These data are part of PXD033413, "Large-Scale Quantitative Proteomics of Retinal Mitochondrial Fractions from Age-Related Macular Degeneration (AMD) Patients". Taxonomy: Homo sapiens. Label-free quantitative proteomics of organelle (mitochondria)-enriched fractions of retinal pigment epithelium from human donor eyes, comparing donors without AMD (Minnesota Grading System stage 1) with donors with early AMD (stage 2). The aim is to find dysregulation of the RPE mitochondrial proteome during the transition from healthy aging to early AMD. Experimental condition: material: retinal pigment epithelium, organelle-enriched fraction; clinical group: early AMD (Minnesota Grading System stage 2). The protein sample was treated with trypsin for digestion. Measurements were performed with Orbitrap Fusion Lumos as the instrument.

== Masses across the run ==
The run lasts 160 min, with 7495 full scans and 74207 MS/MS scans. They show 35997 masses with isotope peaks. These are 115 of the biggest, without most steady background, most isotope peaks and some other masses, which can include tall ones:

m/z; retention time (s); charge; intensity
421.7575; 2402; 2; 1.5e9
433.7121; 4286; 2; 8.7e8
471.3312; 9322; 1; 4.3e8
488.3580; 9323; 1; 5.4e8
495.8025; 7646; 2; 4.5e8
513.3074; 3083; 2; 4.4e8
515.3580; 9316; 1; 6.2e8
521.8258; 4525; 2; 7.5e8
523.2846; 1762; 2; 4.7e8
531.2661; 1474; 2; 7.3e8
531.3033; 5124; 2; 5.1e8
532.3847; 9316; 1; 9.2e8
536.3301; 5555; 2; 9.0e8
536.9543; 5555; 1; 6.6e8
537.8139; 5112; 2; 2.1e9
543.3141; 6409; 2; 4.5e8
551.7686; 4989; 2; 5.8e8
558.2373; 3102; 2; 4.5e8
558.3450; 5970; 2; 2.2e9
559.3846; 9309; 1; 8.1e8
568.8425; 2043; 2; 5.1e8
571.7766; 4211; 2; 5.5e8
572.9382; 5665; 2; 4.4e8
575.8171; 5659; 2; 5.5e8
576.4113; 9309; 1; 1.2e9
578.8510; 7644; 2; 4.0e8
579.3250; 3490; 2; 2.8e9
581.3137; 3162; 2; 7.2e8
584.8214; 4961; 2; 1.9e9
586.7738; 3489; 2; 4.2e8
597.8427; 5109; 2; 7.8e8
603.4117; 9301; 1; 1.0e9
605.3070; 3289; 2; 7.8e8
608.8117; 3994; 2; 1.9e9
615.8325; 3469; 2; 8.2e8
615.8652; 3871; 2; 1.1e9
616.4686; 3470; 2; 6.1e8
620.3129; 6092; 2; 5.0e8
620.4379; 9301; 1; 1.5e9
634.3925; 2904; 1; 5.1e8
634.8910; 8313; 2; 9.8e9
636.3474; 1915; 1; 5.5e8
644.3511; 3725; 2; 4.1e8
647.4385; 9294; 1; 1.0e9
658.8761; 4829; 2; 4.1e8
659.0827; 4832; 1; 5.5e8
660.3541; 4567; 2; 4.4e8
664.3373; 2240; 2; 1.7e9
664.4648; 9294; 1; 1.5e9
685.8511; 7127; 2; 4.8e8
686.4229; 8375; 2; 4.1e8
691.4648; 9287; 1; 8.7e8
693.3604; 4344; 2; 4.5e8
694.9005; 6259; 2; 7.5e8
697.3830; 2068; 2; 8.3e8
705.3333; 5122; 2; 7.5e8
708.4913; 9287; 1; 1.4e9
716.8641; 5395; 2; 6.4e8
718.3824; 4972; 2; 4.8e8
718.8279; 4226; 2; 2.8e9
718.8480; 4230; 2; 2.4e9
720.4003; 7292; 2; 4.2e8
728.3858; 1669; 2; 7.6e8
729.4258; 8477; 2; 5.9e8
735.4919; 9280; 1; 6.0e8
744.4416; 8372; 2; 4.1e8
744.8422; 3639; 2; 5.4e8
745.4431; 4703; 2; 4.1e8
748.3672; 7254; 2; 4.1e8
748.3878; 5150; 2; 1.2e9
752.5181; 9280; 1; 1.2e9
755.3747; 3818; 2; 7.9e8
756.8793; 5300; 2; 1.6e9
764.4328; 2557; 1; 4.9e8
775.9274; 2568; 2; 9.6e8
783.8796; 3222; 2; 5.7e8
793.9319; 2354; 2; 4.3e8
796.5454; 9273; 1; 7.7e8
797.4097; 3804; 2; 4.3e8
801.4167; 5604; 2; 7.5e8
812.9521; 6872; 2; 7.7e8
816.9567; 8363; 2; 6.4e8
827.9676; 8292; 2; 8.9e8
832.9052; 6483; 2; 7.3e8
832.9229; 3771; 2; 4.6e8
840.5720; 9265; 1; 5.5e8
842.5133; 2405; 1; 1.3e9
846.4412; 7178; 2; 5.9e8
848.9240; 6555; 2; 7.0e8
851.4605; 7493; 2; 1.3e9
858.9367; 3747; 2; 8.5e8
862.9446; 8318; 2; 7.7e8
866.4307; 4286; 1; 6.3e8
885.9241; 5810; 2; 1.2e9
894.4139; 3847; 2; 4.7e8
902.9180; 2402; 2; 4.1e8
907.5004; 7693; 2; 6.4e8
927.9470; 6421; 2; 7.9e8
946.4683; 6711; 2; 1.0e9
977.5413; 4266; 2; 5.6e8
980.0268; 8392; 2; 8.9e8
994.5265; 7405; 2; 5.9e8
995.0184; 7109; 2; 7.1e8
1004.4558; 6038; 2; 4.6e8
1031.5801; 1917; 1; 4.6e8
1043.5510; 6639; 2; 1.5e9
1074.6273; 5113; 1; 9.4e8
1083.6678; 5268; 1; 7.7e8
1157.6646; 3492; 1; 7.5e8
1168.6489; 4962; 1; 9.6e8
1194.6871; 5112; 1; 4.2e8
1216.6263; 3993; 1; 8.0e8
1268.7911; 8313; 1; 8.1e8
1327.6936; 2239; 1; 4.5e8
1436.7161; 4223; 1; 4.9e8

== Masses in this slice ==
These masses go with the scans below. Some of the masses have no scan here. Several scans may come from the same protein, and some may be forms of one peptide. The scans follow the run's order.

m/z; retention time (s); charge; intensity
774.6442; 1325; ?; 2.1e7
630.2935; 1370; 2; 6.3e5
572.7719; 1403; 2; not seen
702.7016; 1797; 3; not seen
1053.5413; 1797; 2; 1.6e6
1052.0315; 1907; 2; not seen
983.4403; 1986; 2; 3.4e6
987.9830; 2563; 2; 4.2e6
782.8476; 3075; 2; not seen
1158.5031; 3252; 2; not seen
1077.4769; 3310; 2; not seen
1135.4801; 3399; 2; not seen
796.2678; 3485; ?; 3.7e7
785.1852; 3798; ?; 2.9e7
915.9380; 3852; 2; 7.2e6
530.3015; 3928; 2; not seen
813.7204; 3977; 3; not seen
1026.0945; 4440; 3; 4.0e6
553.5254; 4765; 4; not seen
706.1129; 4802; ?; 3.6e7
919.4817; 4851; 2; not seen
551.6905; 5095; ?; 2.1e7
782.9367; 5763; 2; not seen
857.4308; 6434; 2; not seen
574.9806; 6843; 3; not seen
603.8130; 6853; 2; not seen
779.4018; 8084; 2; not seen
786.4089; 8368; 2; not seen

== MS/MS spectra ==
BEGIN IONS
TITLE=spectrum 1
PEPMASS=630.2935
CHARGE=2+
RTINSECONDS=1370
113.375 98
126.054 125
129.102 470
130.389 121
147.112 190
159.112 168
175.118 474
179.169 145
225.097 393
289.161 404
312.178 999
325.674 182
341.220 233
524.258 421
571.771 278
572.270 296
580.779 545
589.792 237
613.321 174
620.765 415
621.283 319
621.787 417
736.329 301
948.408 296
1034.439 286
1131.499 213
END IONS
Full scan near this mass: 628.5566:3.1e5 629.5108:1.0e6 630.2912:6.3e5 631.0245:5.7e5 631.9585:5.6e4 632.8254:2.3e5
Possible identities:
#1 KPYTMDPDHR	99%
Peak assignments:
y2	312.178
y1	175.118
y4	524.258
parent-NH3 2+	621.787
parent-H2O 2+	621.283
b6	736.329
b8	948.408
y8	1034.439
y9	1131.499

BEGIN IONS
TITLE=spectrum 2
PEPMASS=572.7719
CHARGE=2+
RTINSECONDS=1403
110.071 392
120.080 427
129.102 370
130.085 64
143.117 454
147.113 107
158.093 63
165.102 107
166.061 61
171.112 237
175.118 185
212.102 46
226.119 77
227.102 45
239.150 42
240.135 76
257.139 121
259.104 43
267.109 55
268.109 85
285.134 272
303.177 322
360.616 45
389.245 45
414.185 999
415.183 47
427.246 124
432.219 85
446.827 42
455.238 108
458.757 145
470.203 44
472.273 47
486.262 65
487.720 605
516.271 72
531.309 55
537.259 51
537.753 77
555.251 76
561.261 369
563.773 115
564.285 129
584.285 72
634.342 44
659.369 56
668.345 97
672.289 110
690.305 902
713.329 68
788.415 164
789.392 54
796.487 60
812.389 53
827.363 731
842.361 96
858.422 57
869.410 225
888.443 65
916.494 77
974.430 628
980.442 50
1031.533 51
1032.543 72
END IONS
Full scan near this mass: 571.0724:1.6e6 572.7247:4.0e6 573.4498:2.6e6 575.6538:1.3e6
Possible identities:
#1 AVFHEEEQR	99%
Peak assignments:
y6 2+	414.185
y5	690.305
y6	827.363
y7	974.430
y7 2+	487.720
a2	143.117
imm(F)	120.080
imm(H)	110.071
y4	561.261
y2	303.177
int(FH)	285.134
b2	171.112
y1	175.118
a4	427.246
int(FH-CO)	257.139
y5-H2O	672.289
b4	455.238
b7	842.361
y3	432.219
b5	584.285
b6	713.329
y1-NH3	158.093
int(HE)	267.109
y8 2+	537.259

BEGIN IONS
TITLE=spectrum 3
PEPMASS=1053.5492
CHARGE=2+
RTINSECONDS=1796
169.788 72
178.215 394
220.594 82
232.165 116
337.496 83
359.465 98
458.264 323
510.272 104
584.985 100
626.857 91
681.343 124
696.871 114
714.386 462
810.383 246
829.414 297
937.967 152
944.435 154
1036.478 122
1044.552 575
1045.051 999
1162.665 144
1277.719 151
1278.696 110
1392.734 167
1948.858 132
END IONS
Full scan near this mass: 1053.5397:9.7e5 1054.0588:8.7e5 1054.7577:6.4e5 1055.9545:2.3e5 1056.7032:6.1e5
Possible identities: none found

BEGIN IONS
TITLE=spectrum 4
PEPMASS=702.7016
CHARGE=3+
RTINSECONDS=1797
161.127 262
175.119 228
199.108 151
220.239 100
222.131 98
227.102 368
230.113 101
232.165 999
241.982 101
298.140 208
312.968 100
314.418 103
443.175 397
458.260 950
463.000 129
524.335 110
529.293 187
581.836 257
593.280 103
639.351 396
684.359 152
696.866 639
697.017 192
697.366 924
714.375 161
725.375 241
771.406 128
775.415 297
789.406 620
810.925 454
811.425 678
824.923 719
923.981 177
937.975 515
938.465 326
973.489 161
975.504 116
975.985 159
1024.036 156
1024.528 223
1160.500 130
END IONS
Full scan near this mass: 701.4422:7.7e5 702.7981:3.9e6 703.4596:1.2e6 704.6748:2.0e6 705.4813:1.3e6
Possible identities: unknown

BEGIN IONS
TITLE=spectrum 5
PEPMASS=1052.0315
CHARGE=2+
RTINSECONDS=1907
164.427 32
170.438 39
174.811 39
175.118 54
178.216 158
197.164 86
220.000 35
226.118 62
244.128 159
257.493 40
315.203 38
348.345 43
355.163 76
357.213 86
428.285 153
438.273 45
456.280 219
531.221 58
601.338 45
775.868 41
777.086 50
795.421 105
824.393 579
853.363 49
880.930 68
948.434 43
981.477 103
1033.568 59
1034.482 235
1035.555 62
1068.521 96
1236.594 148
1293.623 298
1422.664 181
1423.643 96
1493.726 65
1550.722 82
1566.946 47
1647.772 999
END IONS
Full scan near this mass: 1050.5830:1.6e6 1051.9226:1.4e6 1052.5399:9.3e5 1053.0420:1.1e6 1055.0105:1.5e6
Possible identities:
#1 KDVLPGAEGPASGEGHAGNLAR	99%
Peak assignments:
y18	1647.772
y18 2+	824.393
y14	1293.623
b4	456.280
y15	1422.664
b2	244.128
a4	428.285
y13	1236.594
y8	795.421
y10	981.477
y11	1068.521
y17	1550.722
y19 2+	880.930
y16	1493.726
b11	1035.555
b2-H2O	226.118
y1	175.118
y6	601.338
b4-H2O	438.273
y17 2+	775.868
a3	315.203

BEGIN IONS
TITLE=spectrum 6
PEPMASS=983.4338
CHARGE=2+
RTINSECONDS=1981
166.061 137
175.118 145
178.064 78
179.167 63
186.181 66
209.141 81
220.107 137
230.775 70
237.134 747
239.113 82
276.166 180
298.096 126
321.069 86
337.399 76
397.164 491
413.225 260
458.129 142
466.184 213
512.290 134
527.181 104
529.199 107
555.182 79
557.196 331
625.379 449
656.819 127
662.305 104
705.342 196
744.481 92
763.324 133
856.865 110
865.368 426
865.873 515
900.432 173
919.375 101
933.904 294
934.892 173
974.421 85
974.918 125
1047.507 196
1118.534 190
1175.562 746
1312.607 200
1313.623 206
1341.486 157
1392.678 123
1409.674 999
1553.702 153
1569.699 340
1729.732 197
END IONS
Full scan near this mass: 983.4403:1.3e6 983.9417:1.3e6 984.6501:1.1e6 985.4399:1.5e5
Possible identities:
#1 VHC(+57.02)C(+57.02)PHGAFC(+57.02)DLVHTR	99%
Peak assignments:
y12	1409.674
b2	237.134
y10	1175.562
y14 2+ 13C	865.873
b3	397.164
y5	625.379
y14 2+	865.368
y13	1569.699
b4	557.196
y15 2+	933.904
y3	413.225
y11	1312.607
y14	1729.732
y8	1047.507
y12 2+	705.342
y9	1118.534
y2	276.166
y7	900.432
b11	1341.486
y1	175.118
int(HC(+57.02)C(+57.02))	458.129
y4	512.290
y11 2+	656.819
int(HC(+57.02))	298.096
parent-NH3 2+	974.918
y14-NH3 2+	856.865
a4	529.199
b8	919.375
int(C(+57.02)C(+57.02))	321.069
parent-H2O 2+	974.421
int(HT)	239.113
a2	209.141
int(HC(+57.02)C(+57.02)P)	555.182

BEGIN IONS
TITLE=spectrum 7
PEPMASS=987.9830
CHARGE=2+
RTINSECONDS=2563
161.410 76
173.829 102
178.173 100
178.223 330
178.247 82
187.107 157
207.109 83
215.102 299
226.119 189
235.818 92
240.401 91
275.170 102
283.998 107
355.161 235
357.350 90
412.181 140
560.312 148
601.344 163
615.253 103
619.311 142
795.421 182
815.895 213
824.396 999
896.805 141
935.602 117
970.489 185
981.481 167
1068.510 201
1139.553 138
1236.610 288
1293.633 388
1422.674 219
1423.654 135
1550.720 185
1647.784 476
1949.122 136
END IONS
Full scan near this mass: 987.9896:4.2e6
Relative to scan 5, this peptide measures about 128.10 Da lighter. Shared peaks include scan 5's y10, y11, y13, y14, y15, y17, y18 and y18 2+.
Possible identities:
#1 DVLPGAEGPASGEGHAGNLAR	99%
Peak assignments:
y18 2+	824.396
y18	1647.784
y14	1293.633
b2	215.102
y13	1236.610
int(PGAE)	355.161
y15	1422.674
y11	1068.510
int(PGA)	226.119
y17	1550.720
y8	795.421
y10	981.481
y6	601.344
a2	187.107
int(PGAEG)	412.181
y12	1139.553

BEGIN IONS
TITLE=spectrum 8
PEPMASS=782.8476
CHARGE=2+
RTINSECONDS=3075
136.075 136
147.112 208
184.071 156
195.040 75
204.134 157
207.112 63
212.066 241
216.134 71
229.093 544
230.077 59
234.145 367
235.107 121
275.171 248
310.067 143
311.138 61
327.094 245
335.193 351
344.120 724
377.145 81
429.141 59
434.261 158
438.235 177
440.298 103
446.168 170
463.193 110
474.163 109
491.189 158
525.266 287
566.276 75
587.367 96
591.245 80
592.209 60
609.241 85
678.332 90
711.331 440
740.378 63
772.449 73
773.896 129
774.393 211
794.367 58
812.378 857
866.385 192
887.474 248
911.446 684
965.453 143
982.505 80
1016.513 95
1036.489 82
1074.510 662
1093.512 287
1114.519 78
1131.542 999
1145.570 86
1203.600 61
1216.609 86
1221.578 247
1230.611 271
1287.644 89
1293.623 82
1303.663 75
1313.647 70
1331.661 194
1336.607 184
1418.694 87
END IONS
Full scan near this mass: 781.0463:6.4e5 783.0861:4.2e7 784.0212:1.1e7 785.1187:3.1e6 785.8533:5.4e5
Possible identities:
#1 NNDFYVTGESYAGK	99%
Peak assignments:
y8	812.378
b3	344.120
y9	911.446
y10	1074.510
b2	229.093
y7	711.331
y5	525.266
y3	275.171
y11	1221.578
b3-NH3	327.094
b2-NH3	212.066
y1	147.112
y12	1336.607
y4	438.235
b4	491.189
y2	204.134
imm(Y)	136.075
int(YA)	235.107
a4	463.193
b4-NH3	474.163
int(NDF)	377.145
int(YA-CO)	207.112
int(FY)	311.138
int(ND)	230.077
y8-H2O	794.367
Probable second peptide in the scan: RIGIFGQDEDVTSK [z=2] - y2 234.145, y3 335.193, y4 434.261, b4 440.298, b5 587.367, y6 678.332, b7 772.449, b8 887.474, b9 1016.513, b10 1131.542, b11 1230.611, b12 1331.661, b13 1418.694

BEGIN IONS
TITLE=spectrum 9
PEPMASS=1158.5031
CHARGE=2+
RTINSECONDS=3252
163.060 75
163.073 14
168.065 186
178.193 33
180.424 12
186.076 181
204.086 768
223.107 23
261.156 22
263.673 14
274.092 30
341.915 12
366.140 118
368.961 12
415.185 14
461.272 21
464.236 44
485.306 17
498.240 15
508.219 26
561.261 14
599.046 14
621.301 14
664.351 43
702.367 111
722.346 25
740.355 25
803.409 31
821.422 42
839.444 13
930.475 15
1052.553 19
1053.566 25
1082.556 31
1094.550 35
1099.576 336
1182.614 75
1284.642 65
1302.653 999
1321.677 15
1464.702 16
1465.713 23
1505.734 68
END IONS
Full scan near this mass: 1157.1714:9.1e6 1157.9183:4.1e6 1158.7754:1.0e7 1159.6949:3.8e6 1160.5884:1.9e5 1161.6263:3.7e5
Possible identities:
#1 SYAGFLTVN(+1216.42)K	90%
Peak assignments:
Y1	1302.653
oxonium HexNAc	204.086
Y0	1099.576
oxonium HexNAc-2H2O	168.065
oxonium HexNAc-H2O	186.076
oxonium HexHexNAc	366.140
Y2	1505.734
b8-H2O	821.422
b5-H2O	508.219
b7	740.355
b7-H2O	722.346
a2	223.107
y2	261.156
y4	461.272
b6-H2O	621.301
b8	839.444

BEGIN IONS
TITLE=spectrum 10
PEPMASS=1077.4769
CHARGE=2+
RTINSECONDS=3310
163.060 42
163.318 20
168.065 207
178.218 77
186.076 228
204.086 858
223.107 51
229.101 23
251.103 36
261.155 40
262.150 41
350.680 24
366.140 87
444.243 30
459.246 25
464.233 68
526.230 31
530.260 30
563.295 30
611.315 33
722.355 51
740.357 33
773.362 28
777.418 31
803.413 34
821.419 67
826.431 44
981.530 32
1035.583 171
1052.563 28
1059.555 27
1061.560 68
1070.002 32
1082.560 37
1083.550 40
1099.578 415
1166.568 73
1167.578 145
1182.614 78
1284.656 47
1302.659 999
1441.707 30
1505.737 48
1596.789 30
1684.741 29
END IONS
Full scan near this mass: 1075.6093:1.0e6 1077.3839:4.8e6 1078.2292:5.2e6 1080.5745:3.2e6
Possible identities:
#1 SYAGFLTVN(+1054.37)K	90%
Peak assignments:
Y1	1302.659
oxonium HexNAc	204.086
Y0	1099.578
oxonium HexNAc-H2O	186.076
oxonium HexNAc-2H2O	168.065
oxonium HexHexNAc	366.140
b8-H2O	821.419
a2	223.107
b7-H2O	722.355
Y2	1505.737
y2	261.155
b2	251.103
b7	740.357
b5	526.230
y4-NH3	444.243

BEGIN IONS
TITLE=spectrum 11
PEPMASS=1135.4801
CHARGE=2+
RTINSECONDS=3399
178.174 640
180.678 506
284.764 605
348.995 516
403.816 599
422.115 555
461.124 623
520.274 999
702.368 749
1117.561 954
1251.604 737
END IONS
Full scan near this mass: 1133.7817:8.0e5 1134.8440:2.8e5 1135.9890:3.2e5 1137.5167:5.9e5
Possible identities:
#1 VC(+57.02)DEPSSEDPHEWPEDITK	60%
Peak assignments:
y6	702.368
y10	1251.604

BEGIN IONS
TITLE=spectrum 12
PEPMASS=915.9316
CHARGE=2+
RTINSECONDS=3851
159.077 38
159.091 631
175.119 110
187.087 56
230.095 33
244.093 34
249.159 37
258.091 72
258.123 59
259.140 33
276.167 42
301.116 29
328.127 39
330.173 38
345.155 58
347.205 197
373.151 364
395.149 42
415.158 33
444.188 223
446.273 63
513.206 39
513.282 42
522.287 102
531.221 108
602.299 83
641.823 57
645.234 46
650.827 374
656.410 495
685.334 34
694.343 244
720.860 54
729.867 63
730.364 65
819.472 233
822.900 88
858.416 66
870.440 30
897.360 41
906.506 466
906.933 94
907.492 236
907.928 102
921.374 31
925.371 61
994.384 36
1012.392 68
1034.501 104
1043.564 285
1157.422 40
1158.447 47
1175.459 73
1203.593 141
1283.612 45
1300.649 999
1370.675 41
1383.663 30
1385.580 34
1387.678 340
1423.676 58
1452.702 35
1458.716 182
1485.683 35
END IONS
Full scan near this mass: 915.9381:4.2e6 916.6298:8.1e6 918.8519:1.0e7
Possible identities:
#1 DAWASPC(+57.02)HSYPLVATR	99%
Peak assignments:
y11	1300.649
imm(W)	159.091
y6	656.410
y8	906.506
y11 2+	650.827
b3	373.151
y12	1387.678
y9	1043.564
y12 2+	694.343
y7	819.472
b4	444.188
y3	347.205
y13	1458.716
y10	1203.593
y1	175.119
b5	531.221
y9 2+	522.287
parent-H2O 2+	906.933
y14 2+	822.900
y10 2+	602.299
b10	1175.459
int(PC(+57.02))	258.091
b9	1012.392
y15 2+	858.416
y13 2+ 13C	730.364
y4	446.273
y13 2+	729.867
b8	925.371
int(AW)	258.123
a3	345.155
y11-H2O 2+	641.823
y13-H2O 2+	720.860
y11-NH3	1283.612
y2	276.167
y9-H2O 2+	513.282
int(PC(+57.02)H)	395.149
b5-H2O	513.206
a2	159.077
b9-H2O	994.384
y12-H2O 2+	685.334
y2-NH3	259.140
int(PC(+57.02)-CO)	230.095

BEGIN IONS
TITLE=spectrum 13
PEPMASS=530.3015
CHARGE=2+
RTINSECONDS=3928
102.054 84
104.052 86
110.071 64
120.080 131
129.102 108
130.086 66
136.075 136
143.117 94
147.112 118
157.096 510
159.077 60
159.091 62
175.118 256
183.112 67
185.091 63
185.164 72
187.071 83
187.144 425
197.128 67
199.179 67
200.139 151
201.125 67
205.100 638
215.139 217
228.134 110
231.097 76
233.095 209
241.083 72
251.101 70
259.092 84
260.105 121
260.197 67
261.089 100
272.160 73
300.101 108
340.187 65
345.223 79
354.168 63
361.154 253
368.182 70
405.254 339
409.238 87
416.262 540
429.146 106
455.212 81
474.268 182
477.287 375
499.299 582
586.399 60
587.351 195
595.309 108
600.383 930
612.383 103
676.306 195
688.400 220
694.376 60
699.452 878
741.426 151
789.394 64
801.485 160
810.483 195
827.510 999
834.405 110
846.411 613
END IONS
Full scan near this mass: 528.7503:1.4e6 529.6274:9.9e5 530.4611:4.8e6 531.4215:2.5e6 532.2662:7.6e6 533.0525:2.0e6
Possible identities:
#1 TMQVALGLAR	99%
Peak assignments:
y8	827.510
y6	600.383
y7	699.452
a2	205.100
y4	416.262
y1	175.118
b3	361.154
b2	233.095
y8-NH3	810.483
imm(M)	104.052
Probable second peptide in the scan: EELTLEGIR [z=2] - b2 259.092, y3 345.223, y4 474.268, y5 587.351, y6 688.400, y7 801.485

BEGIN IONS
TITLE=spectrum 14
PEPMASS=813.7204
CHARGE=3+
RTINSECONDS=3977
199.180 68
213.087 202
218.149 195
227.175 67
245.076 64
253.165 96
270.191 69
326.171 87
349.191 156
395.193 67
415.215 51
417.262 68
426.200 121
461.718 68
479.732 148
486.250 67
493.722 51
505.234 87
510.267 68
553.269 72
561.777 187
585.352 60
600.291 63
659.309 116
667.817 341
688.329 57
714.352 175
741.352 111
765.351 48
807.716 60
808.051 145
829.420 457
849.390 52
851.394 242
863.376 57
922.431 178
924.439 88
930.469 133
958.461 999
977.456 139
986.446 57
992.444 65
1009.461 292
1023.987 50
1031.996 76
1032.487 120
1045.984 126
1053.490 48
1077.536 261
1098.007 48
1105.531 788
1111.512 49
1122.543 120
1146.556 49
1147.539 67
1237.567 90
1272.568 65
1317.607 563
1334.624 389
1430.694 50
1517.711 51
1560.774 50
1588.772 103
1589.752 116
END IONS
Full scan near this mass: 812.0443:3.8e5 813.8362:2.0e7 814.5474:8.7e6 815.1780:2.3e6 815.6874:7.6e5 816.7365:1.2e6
Possible identities:
#1 LRFPAEDEFPDLSAHNNHMAK	99%
Peak assignments:
b8	958.461
b9	1105.531
b11	1317.607
b7	829.420
y12	1334.624
y12 2+	667.817
y9	1009.461
a9	1077.536
y7	851.394
int(PD)	213.087
y2	218.149
y10 2+	561.777
y8	922.431
y3	349.191
b8 2+	479.732
parent-NH3 3+	808.051
b17 2+	977.456
a8	930.469
b18 2+	1045.984
y7 2+	426.200
y10	1122.543
b11 2+	659.309
y13 2+	741.352
b14	1588.772
b2-NH3	253.165
y11	1237.567
y9 2+	505.234
int(PDL)	326.171
b9 2+	553.269
b2	270.191
y8 2+	461.718
b3	417.262
y4	486.250
y9-NH3	992.444
int(ED)	245.076
y5	600.291
b5	585.352
parent-H2O 3+	807.716
y15 2+	863.376
b13	1517.711
b7 2+	415.215
a14	1560.774
b12	1430.694
b19 2+	1111.512

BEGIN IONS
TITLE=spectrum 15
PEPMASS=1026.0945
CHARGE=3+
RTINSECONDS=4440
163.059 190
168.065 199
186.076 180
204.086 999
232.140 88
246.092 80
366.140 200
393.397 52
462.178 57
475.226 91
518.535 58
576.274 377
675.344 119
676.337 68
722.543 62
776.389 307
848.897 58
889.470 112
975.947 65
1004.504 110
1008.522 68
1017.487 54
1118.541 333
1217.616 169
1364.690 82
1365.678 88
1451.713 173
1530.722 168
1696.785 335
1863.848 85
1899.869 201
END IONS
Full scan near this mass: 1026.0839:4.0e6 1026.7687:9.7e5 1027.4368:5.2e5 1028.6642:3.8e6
Possible identities:
#1 N(+1378.48)MSFVNDLTVTQDGR isolated at M+1	90%
Peak assignments:
oxonium HexNAc	204.086
y5	576.274
Y0	1696.785
y10	1118.541
y7	776.389
Y1	1899.869
oxonium HexHexNAc	366.140
oxonium HexNAc-2H2O	168.065
oxonium HexNAc-H2O	186.076
y13	1451.713
y11	1217.616
y6	675.344
y8	889.470
y9	1004.504
y4	475.226
y2	232.140
y12	1364.690
b2	246.092
Y0 2+	848.897
b4-H2O	462.178

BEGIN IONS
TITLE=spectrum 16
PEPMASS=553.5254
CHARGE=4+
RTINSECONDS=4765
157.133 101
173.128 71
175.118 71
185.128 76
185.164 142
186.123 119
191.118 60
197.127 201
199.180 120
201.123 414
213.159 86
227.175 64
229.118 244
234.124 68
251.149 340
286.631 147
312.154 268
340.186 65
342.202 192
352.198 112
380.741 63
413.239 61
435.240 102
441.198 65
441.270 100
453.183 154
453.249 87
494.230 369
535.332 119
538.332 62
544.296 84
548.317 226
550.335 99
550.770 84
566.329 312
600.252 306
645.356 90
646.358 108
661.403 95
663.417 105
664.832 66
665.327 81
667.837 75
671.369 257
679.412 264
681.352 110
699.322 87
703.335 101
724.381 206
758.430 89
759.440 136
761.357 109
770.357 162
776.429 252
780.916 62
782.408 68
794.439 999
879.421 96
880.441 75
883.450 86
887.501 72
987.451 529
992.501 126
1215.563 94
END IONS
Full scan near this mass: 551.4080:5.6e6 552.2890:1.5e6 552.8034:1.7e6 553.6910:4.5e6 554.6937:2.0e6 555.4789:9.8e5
Possible identities:
#1 SHNNFVAILDLPEGEHQYK	99%
Peak assignments:
y8	987.451
y8 2+	494.230
b5	600.252
int(ILD)	342.202
b7	770.357
b4	453.183
y6	761.357
y10	1215.563
b6	699.322
y9 2+	550.770
y11 2+	664.832
int(LPE)	340.186
int(AILD)	413.239

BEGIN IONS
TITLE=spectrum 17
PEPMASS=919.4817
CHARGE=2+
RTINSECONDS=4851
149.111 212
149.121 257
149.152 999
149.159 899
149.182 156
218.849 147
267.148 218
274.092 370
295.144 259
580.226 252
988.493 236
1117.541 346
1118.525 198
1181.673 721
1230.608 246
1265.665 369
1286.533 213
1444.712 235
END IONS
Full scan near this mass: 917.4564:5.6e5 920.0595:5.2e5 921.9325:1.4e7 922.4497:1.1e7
Possible identities:
#1 FFVTLLEAQADYHRK	90%
Peak assignments:
y9	1117.541
b2	295.144
y10	1230.608
y8	988.493
a2	267.148

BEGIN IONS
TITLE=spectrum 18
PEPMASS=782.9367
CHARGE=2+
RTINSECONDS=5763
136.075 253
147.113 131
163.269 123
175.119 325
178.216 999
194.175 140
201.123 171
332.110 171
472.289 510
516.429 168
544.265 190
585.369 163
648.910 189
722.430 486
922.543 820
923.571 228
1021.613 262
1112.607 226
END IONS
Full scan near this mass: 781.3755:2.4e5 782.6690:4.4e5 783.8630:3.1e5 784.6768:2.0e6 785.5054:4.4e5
Possible identities:
#1 VSEDLVSIHLPLSR	90%
Peak assignments:
y8	922.543
y4	472.289
y6	722.430
y1	175.119
y9	1021.613
b5	544.265
int(SI)	201.123
int(SED)	332.110
y5	585.369

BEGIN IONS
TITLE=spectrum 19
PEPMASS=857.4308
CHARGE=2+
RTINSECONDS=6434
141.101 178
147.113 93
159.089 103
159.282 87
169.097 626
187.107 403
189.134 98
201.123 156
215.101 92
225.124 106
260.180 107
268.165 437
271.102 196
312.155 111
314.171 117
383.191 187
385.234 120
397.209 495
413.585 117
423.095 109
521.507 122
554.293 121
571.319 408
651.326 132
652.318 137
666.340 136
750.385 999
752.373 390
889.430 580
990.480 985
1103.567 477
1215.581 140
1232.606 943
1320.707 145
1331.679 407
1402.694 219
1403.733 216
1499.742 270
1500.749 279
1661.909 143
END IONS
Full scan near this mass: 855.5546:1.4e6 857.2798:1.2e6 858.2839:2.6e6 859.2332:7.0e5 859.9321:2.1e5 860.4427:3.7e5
Possible identities:
#1 DVPAVEITHTFWER(+14.02)	80%
#2 DVPAVEITHTFWE(+14.02)R	10%
Too few site-determining ions to place the modification firmly.
Peak assignments (best match):
y12 2+	750.385
y7	990.480
y9	1232.606
int(PA)	169.097
y6	889.430
int(PAVE)	397.209
y8	1103.567
int(VPA)	268.165
y10	1331.679
a2	187.107
y5	752.373
y12 13C	1500.749
y12	1499.742
y11	1402.694
b4	383.191
int(PA-CO)	141.101
y9-NH3	1215.581
y10 2+	666.340
y4	651.326
b3	312.155
imm(W)	159.089
y1	189.134
b2	215.101

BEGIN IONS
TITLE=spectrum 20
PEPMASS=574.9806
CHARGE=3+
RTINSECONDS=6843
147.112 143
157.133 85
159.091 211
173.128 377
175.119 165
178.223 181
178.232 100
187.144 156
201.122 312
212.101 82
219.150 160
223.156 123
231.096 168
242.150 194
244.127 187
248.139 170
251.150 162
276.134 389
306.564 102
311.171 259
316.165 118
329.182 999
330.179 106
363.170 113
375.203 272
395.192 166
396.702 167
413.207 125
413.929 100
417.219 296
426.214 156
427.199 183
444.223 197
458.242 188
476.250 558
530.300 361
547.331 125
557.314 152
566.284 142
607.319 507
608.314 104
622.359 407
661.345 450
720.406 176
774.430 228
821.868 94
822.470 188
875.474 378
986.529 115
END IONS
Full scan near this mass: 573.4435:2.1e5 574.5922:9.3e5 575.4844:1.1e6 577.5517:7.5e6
Possible identities:
#1 HLLDQIQTLMLQNR	99%
Peak assignments:
b5	607.319
y5	661.345
y7	875.474
y4	530.300
y3	417.219
y6	774.430
b6	720.406
y1	175.119
b2	251.150
a2	223.156

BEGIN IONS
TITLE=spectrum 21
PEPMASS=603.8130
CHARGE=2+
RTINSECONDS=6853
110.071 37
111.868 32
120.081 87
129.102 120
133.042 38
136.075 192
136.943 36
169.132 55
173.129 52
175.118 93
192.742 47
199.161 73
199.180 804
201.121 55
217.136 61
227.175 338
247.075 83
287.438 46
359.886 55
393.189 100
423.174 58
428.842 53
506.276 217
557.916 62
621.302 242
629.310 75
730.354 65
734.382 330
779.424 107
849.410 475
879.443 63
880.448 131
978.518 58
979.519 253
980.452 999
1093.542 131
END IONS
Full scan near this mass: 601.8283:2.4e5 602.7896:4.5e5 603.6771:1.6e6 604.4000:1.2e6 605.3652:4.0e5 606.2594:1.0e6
Possible identities:
#1 LLMDLDISMR	99%
Peak assignments:
y8	980.452
a2	199.180
y7	849.410
b2	227.175
y6	734.382
y5	621.302
y4	506.276
y9	1093.542
y3	393.189
y1	175.118
int(MD)	247.075
int(IS)	201.121
int(IS-CO)	173.129

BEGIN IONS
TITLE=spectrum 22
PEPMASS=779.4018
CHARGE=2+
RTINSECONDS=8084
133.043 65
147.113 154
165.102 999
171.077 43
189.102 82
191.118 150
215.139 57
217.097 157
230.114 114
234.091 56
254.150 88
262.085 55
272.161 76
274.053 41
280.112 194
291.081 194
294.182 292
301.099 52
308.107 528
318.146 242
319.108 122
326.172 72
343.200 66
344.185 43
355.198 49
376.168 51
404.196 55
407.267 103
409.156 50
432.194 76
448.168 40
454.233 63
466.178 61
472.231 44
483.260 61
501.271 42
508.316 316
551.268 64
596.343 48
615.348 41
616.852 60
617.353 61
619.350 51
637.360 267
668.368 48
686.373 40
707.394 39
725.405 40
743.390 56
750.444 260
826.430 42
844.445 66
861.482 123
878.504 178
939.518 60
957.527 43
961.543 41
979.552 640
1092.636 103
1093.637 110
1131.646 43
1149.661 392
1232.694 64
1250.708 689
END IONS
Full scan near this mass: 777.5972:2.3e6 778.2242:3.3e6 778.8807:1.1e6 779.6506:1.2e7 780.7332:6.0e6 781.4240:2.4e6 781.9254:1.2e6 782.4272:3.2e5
Possible identities:
#1 FC(+57.02)TGLTQIETLFK	99%
Peak assignments:
y11	1250.708
y8	979.552
b2	308.107
y10	1149.661
y4	508.316
y2	294.182
y5	637.360
y6	750.444
a2	280.112
y7	878.504
y1	147.113
y7-NH3	861.482
int(C(+57.02)TG)	319.108
int(TQ)	230.114
y9 13C	1093.637
y9	1092.636
y3	407.267
int(TGL-H2O)	254.150
int(TGL)	272.161
int(C(+57.02)TGL)	432.194
int(IET-H2O)	326.172
int(LTQ)	343.200
imm(C(cam))	133.043
y11-H2O	1232.694
b4	466.178
y11-H2O 2+ 13C	617.353
y11-H2O 2+	616.852
int(LT)	215.139
int(C(+57.02)T-CO)	234.091
int(C(+57.02)T)	262.085
int(C(+57.02)TG-H2O)	301.099
y5-H2O	619.350
b3	409.156
y10-H2O	1131.646
int(IET)	344.185
y8-H2O	961.543
b4-H2O	448.168

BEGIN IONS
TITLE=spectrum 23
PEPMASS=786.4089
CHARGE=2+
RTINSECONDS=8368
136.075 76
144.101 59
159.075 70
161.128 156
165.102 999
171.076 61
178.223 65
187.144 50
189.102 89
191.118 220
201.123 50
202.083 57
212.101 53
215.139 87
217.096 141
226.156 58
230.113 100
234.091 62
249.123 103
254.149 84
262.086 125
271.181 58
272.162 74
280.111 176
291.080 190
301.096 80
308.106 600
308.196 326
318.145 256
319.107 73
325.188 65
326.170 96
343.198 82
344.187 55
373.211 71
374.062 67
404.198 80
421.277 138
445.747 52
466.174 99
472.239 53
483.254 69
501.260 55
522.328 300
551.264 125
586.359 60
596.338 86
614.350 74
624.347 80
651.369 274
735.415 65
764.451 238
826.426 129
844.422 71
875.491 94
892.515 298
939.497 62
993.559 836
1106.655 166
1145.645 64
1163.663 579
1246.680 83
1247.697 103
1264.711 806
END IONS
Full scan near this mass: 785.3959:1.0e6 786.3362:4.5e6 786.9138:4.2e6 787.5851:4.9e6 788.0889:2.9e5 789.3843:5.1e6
Possible identities: unknown

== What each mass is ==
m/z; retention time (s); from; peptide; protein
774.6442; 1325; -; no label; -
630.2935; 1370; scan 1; KPYTMDPDHR; AP3B1
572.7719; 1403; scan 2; AVFHEEEQR; AP3D1
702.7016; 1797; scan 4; no label; -
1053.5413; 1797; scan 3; no label; -
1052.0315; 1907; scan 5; KDVLPGAEGPASGEGHAGNLAR; ABCA2
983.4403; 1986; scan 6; VHC(+57.02)C(+57.02)PHGAFC(+57.02)DLVHTR; GRN
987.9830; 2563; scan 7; DVLPGAEGPASGEGHAGNLAR; ABCA2
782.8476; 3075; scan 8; NNDFYVTGESYAGK; CPVL
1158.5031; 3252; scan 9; SYAGFLTVN(+1216.42)K; CPVL
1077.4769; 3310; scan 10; SYAGFLTVN(+1054.37)K; CPVL
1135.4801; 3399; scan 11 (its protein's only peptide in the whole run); VC(+57.02)DEPSSEDPHEWPEDITK (uncertain); RHBDF1, if the peptide is right (rests on one peptide)
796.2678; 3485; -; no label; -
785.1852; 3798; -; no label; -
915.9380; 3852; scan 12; DAWASPC(+57.02)HSYPLVATR; SNTB2
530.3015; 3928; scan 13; TMQVALGLAR; TGFBRAP1
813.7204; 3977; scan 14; LRFPAEDEFPDLSAHNNHMAK; CKB
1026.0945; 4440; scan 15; N(+1378.48)MSFVNDLTVTQDGR isolated at M+1; APMAP
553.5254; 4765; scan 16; SHNNFVAILDLPEGEHQYK; PRKAB1
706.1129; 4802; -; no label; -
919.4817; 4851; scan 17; FFVTLLEAQADYHRK; ARHGAP17
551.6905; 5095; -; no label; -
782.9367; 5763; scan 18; VSEDLVSIHLPLSR; UBR1
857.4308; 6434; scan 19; DVPAVEITHTFWER(+14.02) (site uncertain); MAOA
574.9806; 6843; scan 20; HLLDQIQTLMLQNR; CCDC88A
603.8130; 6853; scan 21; LLMDLDISMR; MAP2K6
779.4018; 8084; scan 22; FC(+57.02)TGLTQIETLFK; CKB
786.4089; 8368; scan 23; no label; -

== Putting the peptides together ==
- Scans 5 and 7: 2 peptides of ATP-binding cassette sub-family A member 2 (ABCA2, Q9BZC7). These scans cover residues 1340-1361 of its 2435 residues.
- Scans 8, 9 and 10: 2 peptides of Probable serine carboxypeptidase CPVL (CPVL, Q9H3G5). These scans cover residues 73-82 and 195-208 of its 476 residues.
- Scans 14 and 22: 2 peptides of Creatine kinase B-type (CKB, P12277). These scans cover residues 12-32 and 253-265 of its 381 residues.